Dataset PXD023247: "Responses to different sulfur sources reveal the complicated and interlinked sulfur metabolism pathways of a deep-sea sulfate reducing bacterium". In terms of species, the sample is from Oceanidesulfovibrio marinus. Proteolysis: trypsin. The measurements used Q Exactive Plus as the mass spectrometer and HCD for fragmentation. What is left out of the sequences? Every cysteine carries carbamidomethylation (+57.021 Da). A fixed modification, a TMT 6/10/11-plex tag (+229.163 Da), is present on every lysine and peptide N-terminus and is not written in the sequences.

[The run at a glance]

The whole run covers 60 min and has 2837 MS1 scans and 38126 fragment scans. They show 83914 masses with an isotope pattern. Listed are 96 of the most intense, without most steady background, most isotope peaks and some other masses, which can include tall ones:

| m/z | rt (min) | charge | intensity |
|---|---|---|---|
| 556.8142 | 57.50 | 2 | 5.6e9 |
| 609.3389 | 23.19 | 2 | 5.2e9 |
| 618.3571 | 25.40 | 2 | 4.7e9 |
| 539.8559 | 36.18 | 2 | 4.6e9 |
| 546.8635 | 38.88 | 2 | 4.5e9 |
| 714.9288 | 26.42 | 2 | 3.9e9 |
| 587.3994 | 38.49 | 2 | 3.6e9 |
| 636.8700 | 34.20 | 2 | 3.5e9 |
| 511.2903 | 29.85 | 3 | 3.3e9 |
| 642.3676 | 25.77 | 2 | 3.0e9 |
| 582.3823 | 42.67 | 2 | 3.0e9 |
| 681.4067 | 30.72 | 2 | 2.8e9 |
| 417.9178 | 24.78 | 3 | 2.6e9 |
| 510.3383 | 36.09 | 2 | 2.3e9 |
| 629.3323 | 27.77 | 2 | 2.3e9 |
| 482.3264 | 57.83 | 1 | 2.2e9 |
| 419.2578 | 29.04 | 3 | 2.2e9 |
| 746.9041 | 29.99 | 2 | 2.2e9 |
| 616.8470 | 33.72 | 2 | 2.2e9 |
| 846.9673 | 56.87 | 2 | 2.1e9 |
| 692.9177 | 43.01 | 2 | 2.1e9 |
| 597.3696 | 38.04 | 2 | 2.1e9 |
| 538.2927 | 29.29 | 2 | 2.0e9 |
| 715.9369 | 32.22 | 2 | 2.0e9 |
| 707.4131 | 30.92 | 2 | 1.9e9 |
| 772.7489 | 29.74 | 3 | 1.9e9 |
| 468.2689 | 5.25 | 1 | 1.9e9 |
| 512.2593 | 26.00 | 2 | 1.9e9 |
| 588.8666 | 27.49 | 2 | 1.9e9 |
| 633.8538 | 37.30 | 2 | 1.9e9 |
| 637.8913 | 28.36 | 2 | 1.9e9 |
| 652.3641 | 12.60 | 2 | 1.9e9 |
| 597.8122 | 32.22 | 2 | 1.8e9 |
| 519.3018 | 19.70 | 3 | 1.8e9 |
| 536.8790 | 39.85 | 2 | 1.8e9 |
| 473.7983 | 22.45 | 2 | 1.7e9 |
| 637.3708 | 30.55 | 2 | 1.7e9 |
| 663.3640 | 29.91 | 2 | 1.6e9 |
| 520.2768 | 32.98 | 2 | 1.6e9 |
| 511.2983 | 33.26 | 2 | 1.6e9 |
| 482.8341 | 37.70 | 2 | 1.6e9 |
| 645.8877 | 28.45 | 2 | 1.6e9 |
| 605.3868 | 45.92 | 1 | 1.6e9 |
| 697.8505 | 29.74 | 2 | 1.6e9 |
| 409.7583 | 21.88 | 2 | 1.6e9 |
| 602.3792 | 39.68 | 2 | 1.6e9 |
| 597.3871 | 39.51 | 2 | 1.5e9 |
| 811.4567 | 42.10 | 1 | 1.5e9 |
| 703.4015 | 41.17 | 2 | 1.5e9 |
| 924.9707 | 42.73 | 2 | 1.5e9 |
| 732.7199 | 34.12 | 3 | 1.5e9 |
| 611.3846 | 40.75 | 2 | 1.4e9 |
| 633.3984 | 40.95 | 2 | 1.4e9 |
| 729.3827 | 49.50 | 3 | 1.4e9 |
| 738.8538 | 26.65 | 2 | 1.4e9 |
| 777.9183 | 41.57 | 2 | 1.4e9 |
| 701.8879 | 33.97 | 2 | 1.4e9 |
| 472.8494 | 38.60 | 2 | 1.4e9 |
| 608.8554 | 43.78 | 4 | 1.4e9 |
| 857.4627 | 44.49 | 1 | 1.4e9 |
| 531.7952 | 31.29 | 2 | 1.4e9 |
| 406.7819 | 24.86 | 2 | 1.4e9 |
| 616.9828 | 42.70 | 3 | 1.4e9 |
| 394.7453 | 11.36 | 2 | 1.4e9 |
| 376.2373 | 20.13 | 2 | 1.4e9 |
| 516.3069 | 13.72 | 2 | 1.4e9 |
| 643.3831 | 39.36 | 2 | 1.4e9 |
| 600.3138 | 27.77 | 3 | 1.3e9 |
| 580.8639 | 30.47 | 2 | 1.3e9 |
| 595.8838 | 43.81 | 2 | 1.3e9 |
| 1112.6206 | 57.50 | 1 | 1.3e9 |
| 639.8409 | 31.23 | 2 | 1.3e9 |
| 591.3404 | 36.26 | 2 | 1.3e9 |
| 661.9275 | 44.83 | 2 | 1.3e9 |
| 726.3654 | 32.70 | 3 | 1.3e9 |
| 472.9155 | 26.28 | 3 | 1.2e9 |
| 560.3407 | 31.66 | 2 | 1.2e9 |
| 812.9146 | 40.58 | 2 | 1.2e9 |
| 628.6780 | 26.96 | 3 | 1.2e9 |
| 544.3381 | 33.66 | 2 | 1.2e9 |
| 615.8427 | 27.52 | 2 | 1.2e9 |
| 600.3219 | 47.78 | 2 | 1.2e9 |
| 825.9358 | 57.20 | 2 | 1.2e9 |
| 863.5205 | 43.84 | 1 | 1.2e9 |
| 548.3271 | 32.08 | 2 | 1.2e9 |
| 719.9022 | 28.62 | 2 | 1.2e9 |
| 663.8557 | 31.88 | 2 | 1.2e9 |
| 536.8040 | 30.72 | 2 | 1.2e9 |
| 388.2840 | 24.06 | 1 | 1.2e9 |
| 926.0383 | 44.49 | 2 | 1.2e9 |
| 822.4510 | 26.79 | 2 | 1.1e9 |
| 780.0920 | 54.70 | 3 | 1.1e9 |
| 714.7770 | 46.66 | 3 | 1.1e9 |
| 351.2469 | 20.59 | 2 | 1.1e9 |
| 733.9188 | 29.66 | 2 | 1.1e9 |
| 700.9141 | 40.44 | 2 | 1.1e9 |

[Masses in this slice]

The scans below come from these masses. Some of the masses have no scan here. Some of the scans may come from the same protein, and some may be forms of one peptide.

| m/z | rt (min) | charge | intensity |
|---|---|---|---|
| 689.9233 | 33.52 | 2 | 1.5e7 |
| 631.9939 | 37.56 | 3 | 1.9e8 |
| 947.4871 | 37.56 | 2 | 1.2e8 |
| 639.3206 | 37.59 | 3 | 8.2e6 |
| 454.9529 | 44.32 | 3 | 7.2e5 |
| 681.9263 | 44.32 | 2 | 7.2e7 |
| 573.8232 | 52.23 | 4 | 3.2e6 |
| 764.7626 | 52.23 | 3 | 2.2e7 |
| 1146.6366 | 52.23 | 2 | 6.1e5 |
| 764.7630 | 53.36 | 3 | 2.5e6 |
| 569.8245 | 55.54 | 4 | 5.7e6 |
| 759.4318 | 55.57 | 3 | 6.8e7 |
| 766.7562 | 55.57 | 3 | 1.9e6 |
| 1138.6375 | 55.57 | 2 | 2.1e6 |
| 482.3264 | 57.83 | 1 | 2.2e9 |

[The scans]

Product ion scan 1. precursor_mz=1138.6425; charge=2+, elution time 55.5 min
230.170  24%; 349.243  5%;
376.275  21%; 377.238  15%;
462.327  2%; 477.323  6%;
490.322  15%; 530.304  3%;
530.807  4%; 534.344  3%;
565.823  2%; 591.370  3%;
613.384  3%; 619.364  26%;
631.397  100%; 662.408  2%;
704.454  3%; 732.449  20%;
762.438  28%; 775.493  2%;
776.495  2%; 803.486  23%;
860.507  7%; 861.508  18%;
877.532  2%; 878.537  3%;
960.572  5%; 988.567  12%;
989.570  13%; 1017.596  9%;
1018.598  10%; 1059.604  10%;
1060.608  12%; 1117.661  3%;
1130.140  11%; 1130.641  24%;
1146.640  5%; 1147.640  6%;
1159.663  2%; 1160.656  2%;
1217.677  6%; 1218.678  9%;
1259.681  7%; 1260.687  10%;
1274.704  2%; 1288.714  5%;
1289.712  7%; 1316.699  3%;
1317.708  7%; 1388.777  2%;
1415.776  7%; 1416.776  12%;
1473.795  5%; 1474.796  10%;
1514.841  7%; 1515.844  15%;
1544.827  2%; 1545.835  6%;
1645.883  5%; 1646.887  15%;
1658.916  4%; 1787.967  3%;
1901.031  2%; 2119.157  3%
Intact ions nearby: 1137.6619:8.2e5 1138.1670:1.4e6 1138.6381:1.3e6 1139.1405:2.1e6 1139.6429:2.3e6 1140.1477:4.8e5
Identified fragments: 376.28: y1+ +K, 477.32: y2+ +T, 534.34: y3+ +G, 631.40: y4+ +P, 762.44: y5+ +M, 861.51: y6+ +V, 960.57: y7+ +V, 1017.60: y8+ +G, 1146.64: y9+ +E, 1217.68: y10+ +A, 1288.71: y11+ +A, 1416.78: y12+ +Q, 1473.80: y13+ +G, 1544.83: y14+ +A, 377.24: b1+ +F, 490.32: b2+ +L, 619.36: b3+ +E, 732.45: b4+ +L, 803.49: b5+ +A, 860.51: b6+ +G, 988.57: b7+ +Q, 1059.60: b8+ +A, 1130.64: b9+ +A, 1259.68: b10+ +E, 1316.70: b11+ +G, 1415.78: b12+ +V, 1514.84: b13+ +V, 1645.88: b14+ +M, 613.38: y4-H2O+, 349.24: a1+, 462.33: a2+, 591.37: a3+, 704.45: a4+, 775.49: a5+, 230.17: whole tag, 989.57: b7+ isotope, 1018.60: y8+ isotope, 1060.61: b8+ isotope, 1147.64: y9+ isotope, 1218.68: y10+ isotope, 1260.69: b10+ isotope, 1289.71: y11+ isotope
First choice: FLELAGQAAEGVVMPGTK
P(correct): 99%

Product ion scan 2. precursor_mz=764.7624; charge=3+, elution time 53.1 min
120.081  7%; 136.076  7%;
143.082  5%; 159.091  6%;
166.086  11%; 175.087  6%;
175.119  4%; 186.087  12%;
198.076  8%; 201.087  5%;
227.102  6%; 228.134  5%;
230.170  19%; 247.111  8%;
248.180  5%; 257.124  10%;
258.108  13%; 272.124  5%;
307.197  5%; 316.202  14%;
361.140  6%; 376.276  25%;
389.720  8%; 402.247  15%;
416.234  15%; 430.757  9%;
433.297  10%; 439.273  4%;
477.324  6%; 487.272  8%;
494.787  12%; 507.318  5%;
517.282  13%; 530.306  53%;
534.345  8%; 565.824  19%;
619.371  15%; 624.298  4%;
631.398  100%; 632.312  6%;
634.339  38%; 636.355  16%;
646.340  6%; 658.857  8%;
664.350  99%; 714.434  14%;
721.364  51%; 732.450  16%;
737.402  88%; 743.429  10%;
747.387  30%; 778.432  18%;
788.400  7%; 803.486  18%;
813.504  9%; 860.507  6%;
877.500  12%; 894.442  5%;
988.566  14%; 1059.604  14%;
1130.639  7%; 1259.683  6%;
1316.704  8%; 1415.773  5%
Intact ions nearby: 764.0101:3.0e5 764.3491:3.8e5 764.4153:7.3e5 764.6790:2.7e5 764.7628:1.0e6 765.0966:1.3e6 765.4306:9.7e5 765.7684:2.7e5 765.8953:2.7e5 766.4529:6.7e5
Compared with scan 1, the neutral mass is about 15.99 Da heavier. Recurring here: scan 1's b9+, b10+, b11+, b12+, y1+, y2+, y3+ and y4+. Moved by the same mass: that scan's y5+ to 778.43, y6+ to 877.50.
Identified fragments: 376.28: y1+ +K, 477.32: y2+ +T, 534.35: y3+ +G, 631.40: y4+ +P, 316.20: y4++, 778.43: y5+ +M[+15.9949], 389.72: y5++, 877.50: y6+ +V, 619.37: b3+ +FLE, 732.45: b4+ +L, 803.49: b5+ +A, 860.51: b6+ +G, 988.57: b7+ +Q, 1059.60: b8+ +A, 1130.64: b9+ +A, 1259.68: b10+ +E, 1316.70: b11+ +G, 1415.77: b12+ +V, 307.20: y4-H2O++, 813.50: y6-CH4SO+, 714.43: b4-H2O+, 743.43: precursor-CH4SO+++, 257.12: int AGQ, 258.11: int AEG, 272.12: int AAE, 120.08: Imm-F, 230.17: whole tag
First choice: FLELAGQAAEGVVM[+15.9949]PGTK
P(correct): 99%

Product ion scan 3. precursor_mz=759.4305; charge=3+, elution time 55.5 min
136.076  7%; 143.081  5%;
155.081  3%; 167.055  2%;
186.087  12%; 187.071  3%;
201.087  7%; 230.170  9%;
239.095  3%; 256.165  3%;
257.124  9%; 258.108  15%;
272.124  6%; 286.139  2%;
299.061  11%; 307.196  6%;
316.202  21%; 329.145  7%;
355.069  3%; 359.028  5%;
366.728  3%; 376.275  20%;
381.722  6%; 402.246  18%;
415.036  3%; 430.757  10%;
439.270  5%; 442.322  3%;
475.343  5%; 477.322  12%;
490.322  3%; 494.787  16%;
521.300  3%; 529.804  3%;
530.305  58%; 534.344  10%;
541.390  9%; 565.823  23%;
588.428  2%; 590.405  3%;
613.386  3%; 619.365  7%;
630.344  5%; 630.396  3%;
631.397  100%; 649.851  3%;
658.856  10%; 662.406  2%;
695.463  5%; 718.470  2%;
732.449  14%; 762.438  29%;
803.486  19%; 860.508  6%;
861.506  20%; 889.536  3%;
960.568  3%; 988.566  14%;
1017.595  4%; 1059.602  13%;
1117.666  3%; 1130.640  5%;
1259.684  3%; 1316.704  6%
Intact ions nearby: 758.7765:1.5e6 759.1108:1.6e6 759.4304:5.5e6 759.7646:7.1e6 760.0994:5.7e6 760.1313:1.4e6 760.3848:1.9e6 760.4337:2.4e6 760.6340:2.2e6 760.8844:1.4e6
Same neutral mass as scan 1, at another charge and at about the same time. Recurring here: scan 1's y1+, y2+, y3+, y4+, y5+, y6+, y7+ and y8+.
Identified fragments: 376.28: y1+ +K, 477.32: y2+ +T, 534.34: y3+ +G, 631.40: y4+ +P, 316.20: y4++, 762.44: y5+ +M, 381.72: y5++, 861.51: y6+ +V, 960.57: y7+ +V, 1017.60: y8+ +G, 490.32: b2+ +FL, 619.37: b3+ +E, 732.45: b4+ +L, 803.49: b5+ +A, 860.51: b6+ +G, 988.57: b7+ +Q, 1059.60: b8+ +A, 1130.64: b9+ +A, 1259.68: b10+ +E, 1316.70: b11+ +G, 613.39: y4-H2O+, 307.20: y4-H2O++, 143.08: int AA, 155.08: int PG, 186.09: int GQ, 187.07: int EG, 201.09: int AE, 256.17: int GVV, 257.12: int AGQ, 258.11: int AEG, 272.12: int AAE, 286.14: int EGV, 329.15: int AAEG, 230.17: whole tag
First choice: FLELAGQAAEGVVMPGTK
P(correct): 99%

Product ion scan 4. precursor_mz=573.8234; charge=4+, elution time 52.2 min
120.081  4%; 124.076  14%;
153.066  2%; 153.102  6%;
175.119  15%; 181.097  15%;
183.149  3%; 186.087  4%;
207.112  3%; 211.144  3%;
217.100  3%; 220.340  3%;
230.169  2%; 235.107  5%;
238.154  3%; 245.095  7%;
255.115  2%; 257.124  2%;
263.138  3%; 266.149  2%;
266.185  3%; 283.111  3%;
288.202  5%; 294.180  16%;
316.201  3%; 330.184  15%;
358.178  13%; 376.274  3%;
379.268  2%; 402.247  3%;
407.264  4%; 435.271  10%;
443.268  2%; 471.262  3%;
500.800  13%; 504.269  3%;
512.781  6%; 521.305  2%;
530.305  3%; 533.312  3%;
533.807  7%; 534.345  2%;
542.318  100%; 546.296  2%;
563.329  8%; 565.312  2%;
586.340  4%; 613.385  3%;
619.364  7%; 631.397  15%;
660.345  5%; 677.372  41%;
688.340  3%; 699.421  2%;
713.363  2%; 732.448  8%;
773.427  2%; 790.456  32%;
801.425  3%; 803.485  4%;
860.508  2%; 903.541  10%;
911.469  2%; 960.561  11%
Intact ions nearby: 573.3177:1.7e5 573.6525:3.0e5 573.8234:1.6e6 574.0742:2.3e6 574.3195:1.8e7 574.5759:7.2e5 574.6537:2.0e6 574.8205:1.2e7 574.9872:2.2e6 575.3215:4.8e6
Same neutral mass as scan 2, at another charge. Shared peaks include that scan's b3+, b4+, b5+, b6+, y1+, y3+, y4+ and y4++.
Identified fragments: 376.27: y1+ +K, 534.35: y3+ +GT, 631.40: y4+ +P, 316.20: y4++, 619.36: b3+ +FLE, 732.45: b4+ +L, 803.49: b5+ +A, 860.51: b6+ +G, 613.39: y4-H2O+, 120.08: Imm-F, 230.17: whole tag
First choice: FLELAGQAAEGVVM[+15.9949]PGTK
P(correct): 90%

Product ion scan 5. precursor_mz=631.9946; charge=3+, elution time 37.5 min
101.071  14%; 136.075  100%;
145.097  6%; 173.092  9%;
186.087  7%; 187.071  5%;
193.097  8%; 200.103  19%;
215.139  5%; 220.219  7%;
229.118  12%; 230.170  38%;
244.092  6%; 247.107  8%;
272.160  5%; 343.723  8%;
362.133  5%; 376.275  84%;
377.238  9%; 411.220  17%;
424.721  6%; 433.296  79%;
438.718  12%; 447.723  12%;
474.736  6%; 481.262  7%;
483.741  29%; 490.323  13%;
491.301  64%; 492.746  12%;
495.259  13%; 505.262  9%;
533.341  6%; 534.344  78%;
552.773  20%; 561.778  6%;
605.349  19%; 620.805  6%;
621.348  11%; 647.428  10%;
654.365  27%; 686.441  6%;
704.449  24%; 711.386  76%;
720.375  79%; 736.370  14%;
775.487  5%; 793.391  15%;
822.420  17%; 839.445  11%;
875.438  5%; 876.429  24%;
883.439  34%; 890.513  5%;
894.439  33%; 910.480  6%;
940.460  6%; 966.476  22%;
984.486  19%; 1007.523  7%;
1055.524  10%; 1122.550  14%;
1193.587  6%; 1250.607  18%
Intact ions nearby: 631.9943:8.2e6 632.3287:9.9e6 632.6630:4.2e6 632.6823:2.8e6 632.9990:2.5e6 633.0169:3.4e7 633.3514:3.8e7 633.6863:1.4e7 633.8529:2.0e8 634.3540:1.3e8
Identified fragments: 376.28: y1+ +K, 491.30: y2+ +D, 654.37: y3+ +Y, 711.39: y4+ +G, 839.45: y5+ +Q, 910.48: y6+ +A, 377.24: b1+ +F, 490.32: b2+ +I, 605.35: b3+ +D, 720.38: b4+ +D, 883.44: b5+ +Y, 984.49: b6+ +T, 1055.52: b7+ +A, 822.42: y5-NH3+, 411.22: y5-H2O++, 966.48: b6-H2O+, 145.10: int TA-CO, 173.09: int TA, 186.09: int QG, 200.10: int AQ, 229.12: int ID, 101.07: Imm-Q, 136.08: Imm-Y, 230.17: whole tag
First choice: FIDDYTAQGYDK
P(correct): 99%

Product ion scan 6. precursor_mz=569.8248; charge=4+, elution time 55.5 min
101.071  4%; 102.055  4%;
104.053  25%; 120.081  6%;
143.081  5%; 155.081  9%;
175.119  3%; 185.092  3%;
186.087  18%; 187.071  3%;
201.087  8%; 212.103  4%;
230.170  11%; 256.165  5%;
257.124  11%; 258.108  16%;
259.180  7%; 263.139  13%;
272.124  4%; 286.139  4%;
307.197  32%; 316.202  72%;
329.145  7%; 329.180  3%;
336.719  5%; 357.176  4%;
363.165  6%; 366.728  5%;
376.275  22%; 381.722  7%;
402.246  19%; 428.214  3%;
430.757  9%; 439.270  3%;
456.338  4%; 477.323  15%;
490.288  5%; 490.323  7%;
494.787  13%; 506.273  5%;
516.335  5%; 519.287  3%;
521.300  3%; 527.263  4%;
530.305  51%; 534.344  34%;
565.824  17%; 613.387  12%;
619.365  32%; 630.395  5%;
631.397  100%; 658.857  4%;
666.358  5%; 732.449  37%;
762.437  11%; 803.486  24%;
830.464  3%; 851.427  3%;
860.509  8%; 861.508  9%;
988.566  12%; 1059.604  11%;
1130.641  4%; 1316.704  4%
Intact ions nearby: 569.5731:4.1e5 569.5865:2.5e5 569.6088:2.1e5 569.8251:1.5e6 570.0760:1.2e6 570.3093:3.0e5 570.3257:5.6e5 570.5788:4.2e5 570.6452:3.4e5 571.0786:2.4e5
Same neutral mass as scan 1, at another charge and at about the same time. The peaks in common include scan 1's b9+, b11+, y1+, y2+, y3+, y4+, y5+ and y6+.
Identified fragments: 376.28: y1+ +K, 477.32: y2+ +T, 534.34: y3+ +G, 631.40: y4+ +P, 316.20: y4++, 762.44: y5+ +M, 381.72: y5++, 861.51: y6+ +V, 490.32: b2+ +FL, 619.37: b3+ +E, 732.45: b4+ +L, 803.49: b5+ +A, 860.51: b6+ +G, 988.57: b7+ +Q, 1059.60: b8+ +A, 1130.64: b9+ +A, 1316.70: b11+ +EG, 516.34: y3-H2O+, 613.39: y4-H2O+, 307.20: y4-H2O++, 143.08: int AA, 155.08: int PG, 186.09: int GQ, 187.07: int EG, 201.09: int AE, 256.17: int GVV, 257.12: int AGQ, 258.11: int AEG, 272.12: int AAE, 286.14: int EGV, 329.15: int AAEG, 357.18: int AEGV, 101.07: Imm-Q, 102.06: Imm-E, 104.05: Imm-M, 120.08: Imm-F, 230.17: whole tag
First choice: FLELAGQAAEGVVMPGTK
P(correct): 99%

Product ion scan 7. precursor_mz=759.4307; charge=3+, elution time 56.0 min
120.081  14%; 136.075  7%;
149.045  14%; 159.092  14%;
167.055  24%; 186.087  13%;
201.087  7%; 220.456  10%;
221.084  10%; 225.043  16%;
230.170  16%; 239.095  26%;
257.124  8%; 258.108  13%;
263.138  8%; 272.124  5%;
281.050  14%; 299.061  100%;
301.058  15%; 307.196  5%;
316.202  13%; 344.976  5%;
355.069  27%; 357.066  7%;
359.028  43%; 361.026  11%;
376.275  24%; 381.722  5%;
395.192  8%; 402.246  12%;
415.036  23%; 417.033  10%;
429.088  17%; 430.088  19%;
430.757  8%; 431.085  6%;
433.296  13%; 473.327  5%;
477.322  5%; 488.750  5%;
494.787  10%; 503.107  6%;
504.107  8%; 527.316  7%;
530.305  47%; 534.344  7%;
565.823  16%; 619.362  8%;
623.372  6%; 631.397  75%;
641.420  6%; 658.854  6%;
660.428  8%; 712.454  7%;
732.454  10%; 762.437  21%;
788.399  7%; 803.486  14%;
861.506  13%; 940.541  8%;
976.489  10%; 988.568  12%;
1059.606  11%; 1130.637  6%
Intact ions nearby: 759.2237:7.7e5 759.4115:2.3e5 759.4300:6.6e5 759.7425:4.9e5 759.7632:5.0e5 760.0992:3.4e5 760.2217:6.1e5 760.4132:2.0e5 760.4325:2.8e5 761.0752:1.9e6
Same neutral mass as scan 1, in a different charge state and at about the same time. Recurring here: that scan's b8+, b9+, y1+, y2+, y3+, y4+, y5+ and y6+.
Identified fragments: 376.28: y1+ +K, 477.32: y2+ +T, 534.34: y3+ +G, 631.40: y4+ +P, 316.20: y4++, 762.44: y5+ +M, 381.72: y5++, 861.51: y6+ +V, 619.36: b3+ +FLE, 732.45: b4+ +L, 803.49: b5+ +A, 988.57: b7+ +GQ, 1059.61: b8+ +A, 1130.64: b9+ +A, 307.20: y4-H2O++, 257.12: int AGQ, 258.11: int AEG, 272.12: int AAE, 120.08: Imm-F, 230.17: whole tag
First choice: FLELAGQAAEGVVMPGTK
P(correct): 99%

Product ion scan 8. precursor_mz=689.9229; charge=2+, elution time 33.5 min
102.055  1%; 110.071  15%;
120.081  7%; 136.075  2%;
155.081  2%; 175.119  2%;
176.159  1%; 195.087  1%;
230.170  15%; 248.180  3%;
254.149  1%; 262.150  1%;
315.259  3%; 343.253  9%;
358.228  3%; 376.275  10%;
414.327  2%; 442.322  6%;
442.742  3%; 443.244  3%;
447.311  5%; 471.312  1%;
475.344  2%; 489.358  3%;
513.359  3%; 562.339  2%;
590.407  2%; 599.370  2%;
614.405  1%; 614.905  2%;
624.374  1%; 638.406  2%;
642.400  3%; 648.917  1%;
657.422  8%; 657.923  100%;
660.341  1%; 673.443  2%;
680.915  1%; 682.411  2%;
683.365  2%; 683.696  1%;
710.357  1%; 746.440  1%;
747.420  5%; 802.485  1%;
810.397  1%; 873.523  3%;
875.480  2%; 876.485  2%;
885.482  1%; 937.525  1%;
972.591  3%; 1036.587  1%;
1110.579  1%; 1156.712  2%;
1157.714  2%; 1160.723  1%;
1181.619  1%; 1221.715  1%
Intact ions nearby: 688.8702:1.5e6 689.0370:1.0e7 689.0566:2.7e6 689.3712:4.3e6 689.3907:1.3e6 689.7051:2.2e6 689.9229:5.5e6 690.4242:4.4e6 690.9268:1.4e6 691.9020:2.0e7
Identified fragments: 376.28: y1+ +K, 489.36: y2+ +L, 590.41: y3+ +T, 937.53: y6+ +AEM[+15.9949], 1036.59: y7+ +V, 343.25: b1+ +L, 442.32: b2+ +V, 513.36: b3+ +A, 642.40: b4+ +E, 673.44: y4-CH4SO+, 802.49: y5-CH4SO+, 873.52: y6-CH4SO+, 972.59: y7-CH4SO+, 315.26: a1+, 414.33: a2+, 614.41: a4+, 657.92: precursor-CH4SO++, 680.92: precursor-H2O++, 102.06: Imm-E, 230.17: whole tag
First choice: LVAEM[+15.9949]TLK
P(correct): 99%

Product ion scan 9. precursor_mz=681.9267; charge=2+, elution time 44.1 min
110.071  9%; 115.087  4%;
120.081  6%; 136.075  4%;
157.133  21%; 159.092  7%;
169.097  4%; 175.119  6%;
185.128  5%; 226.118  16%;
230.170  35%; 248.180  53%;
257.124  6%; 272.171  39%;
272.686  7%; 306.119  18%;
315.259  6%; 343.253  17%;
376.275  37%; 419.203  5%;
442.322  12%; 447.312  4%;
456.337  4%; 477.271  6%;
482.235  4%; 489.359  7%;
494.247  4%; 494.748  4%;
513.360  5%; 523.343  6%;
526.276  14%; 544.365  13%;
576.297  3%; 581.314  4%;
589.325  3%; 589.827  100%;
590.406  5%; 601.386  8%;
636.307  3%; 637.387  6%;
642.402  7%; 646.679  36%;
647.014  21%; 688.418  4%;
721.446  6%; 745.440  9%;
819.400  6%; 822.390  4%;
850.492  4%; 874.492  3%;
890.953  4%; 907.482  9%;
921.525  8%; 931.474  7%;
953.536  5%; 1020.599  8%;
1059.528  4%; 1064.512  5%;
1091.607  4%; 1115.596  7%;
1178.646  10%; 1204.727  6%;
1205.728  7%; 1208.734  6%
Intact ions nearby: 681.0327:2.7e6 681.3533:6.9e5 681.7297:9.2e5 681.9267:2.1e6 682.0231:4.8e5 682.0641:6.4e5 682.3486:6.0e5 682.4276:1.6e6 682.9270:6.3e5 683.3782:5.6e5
Compared with scan 8, this peptide measures about 15.99 Da lighter. The peaks in common include that scan's b1+, b2+, b3+, b4+, y1+, y2+ and y3+. Moved by the same mass: scan 8's y6+ to 921.53, y7+ to 1020.60.
Identified fragments: 376.28: y1+ +K, 489.36: y2+ +L, 590.41: y3+ +T, 721.45: y4+ +M, 850.49: y5+ +E, 921.53: y6+ +A, 1020.60: y7+ +V, 343.25: b1+ +L, 442.32: b2+ +V, 513.36: b3+ +A, 642.40: b4+ +E, 874.49: b6+ +MT, 315.26: a1+, 230.17: whole tag
First choice: LVAEMTLK
P(correct): 99%

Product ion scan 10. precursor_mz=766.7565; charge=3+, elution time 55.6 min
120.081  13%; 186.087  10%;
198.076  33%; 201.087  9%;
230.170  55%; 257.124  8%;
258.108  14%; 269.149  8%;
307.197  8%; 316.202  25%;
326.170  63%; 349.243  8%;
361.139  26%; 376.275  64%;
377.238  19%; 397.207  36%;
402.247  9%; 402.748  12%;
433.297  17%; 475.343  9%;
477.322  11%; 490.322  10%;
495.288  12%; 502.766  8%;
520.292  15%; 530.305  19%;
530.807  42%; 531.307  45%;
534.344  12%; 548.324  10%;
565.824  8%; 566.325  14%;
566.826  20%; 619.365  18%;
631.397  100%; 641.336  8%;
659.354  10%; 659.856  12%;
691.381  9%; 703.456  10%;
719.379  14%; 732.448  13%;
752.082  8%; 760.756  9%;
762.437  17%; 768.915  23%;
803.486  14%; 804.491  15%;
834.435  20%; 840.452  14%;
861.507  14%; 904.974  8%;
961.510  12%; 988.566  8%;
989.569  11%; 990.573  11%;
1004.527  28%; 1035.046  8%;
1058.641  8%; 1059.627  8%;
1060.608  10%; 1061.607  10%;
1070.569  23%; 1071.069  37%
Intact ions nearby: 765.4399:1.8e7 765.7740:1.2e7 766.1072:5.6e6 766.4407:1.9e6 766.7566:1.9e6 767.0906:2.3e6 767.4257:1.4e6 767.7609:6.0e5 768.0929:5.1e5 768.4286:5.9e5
Against scan 1, this peptide measures about 21.98 Da heavier. Shared peaks include scan 1's b5+, b7+, y1+, y2+, y3+, y4+, y5+ and y6+.
Identified fragments: 376.28: y1+ +K, 477.32: y2+ +T, 534.34: y3+ +G, 631.40: y4+ +P, 316.20: y4++, 762.44: y5+ +M, 861.51: y6+ +V, 840.45: y15++, 904.97: y16++ +E, 961.51: y17++ +L, 377.24: b1+ +F, 490.32: b2+ +L, 619.37: b3+ +E, 732.45: b4+ +L, 803.49: b5+ +A, 988.57: b7+ +GQ, 307.20: y4-H2O++, 349.24: a1+, 760.76: precursor-H2O+++, 257.12: int AGQ, 120.08: Imm-F, 230.17: whole tag
First choice: FLELAGQAAEGVVMPGTK with a sodium ion in place of a proton (+21.982 Da); the site is not settled
P(correct): 90%

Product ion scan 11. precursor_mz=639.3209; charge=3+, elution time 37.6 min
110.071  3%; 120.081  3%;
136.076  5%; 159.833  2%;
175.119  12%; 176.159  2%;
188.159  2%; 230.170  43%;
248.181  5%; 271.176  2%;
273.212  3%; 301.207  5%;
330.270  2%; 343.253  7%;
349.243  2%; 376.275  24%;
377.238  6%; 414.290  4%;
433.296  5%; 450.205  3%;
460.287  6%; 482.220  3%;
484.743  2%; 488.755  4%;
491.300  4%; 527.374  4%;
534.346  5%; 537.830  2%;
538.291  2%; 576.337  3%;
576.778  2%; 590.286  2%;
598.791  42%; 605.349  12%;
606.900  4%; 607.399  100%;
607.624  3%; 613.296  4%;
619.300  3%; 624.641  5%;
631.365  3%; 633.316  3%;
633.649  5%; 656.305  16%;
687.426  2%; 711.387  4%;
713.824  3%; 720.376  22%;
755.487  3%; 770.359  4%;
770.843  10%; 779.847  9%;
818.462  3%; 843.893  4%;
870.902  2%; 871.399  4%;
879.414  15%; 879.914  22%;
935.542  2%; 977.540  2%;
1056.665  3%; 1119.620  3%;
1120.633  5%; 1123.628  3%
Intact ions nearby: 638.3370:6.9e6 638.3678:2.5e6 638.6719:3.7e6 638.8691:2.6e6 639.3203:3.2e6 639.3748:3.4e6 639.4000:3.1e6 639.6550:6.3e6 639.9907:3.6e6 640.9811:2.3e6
Identified fragments: -
First choice: unknown

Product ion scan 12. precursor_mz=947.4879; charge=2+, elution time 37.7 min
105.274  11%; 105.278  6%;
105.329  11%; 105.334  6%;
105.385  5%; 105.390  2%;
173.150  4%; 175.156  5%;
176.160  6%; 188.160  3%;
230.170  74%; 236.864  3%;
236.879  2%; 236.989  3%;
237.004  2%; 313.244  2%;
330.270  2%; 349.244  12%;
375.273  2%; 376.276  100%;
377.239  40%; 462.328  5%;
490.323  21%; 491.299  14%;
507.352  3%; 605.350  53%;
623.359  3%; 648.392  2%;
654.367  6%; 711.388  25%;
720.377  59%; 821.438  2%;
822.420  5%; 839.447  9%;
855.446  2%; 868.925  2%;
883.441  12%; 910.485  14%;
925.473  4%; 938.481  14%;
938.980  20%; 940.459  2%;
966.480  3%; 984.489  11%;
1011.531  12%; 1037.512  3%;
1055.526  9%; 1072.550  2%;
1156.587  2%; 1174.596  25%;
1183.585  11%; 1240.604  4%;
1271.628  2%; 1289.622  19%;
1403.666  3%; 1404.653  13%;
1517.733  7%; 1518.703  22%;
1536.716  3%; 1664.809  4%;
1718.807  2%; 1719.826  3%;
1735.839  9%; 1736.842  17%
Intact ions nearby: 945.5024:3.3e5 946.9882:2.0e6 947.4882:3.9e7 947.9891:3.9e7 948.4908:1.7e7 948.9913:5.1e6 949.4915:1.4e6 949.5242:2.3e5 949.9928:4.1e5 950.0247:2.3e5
The same neutral mass as scan 5, at another charge and at about the same time. Recurring here: that scan's b6+, b7+, y1+, y2+, y3+, y4+, y5+ and y6+.
Identified fragments: 376.28: y1+ +K, 491.30: y2+ +D, 654.37: y3+ +Y, 711.39: y4+ +G, 839.45: y5+ +Q, 910.49: y6+ +A, 1011.53: y7+ +T, 1174.60: y8+ +Y, 1289.62: y9+ +D, 1404.65: y10+ +D, 1517.73: y11+ +I, 377.24: b1+ +F, 490.32: b2+ +I, 605.35: b3+ +D, 720.38: b4+ +D, 883.44: b5+ +Y, 984.49: b6+ +T, 1055.53: b7+ +A, 1183.59: b8+ +Q, 1240.60: b9+ +G, 1403.67: b10+ +Y, 1518.70: b11+ +D, 821.44: y5-H2O+, 822.42: y5-NH3+, 1156.59: y8-H2O+, 966.48: b6-H2O+, 1037.51: b7-H2O+, 349.24: a1+, 462.33: a2+, 855.45: a5+, 938.48: precursor-H2O++, 938.98: precursor-NH3++, 230.17: whole tag
First choice: FIDDYTAQGYDK
P(correct): 99%

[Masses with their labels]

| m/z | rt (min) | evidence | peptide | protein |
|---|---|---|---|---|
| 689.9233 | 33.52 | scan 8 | LVAEM[+15.9949]TLK | ABC transporter substrate-binding protein (A0ABX6NKN9) |
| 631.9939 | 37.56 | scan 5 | FIDDYTAQGYDK | ABC transporter substrate-binding protein (A0ABX6NKN9) |
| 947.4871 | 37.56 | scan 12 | FIDDYTAQGYDK | ABC transporter substrate-binding protein (A0ABX6NKN9) |
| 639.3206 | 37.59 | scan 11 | unlabelled | - |
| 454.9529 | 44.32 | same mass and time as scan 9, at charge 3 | LVAEMTLK | ABC transporter substrate-binding protein (A0ABX6NKN9) |
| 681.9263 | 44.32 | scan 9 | LVAEMTLK | ABC transporter substrate-binding protein (A0ABX6NKN9) |
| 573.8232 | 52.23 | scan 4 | FLELAGQAAEGVVM[+15.9949]PGTK | ABC transporter substrate-binding protein (A0ABX6NKN9) |
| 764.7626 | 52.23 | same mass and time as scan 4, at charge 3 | FLELAGQAAEGVVM[+15.9949]PGTK | ABC transporter substrate-binding protein (A0ABX6NKN9) |
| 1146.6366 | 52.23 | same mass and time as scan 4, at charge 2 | FLELAGQAAEGVVM[+15.9949]PGTK | ABC transporter substrate-binding protein (A0ABX6NKN9) |
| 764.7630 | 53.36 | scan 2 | FLELAGQAAEGVVM[+15.9949]PGTK | ABC transporter substrate-binding protein (A0ABX6NKN9) |
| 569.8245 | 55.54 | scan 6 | FLELAGQAAEGVVMPGTK | ABC transporter substrate-binding protein (A0ABX6NKN9) |
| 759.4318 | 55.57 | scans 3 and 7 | FLELAGQAAEGVVMPGTK | ABC transporter substrate-binding protein (A0ABX6NKN9) |
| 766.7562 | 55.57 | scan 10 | FLELAGQAAEGVVMPGTK with a sodium ion in place of a proton (+21.982 Da) (unlocalised) | ABC transporter substrate-binding protein (A0ABX6NKN9) |
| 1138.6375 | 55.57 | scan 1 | FLELAGQAAEGVVMPGTK | ABC transporter substrate-binding protein (A0ABX6NKN9) |
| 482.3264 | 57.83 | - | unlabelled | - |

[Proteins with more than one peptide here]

- Scans 1, 2, 3, 4, 5, 6, 7, 8, 9, 10 and 12: 3 peptides of ABC transporter substrate-binding protein (E8L03_15205, A0ABX6NKN9). These scans cover residues 49-56, 262-279 and 299-310 of its 389 residues.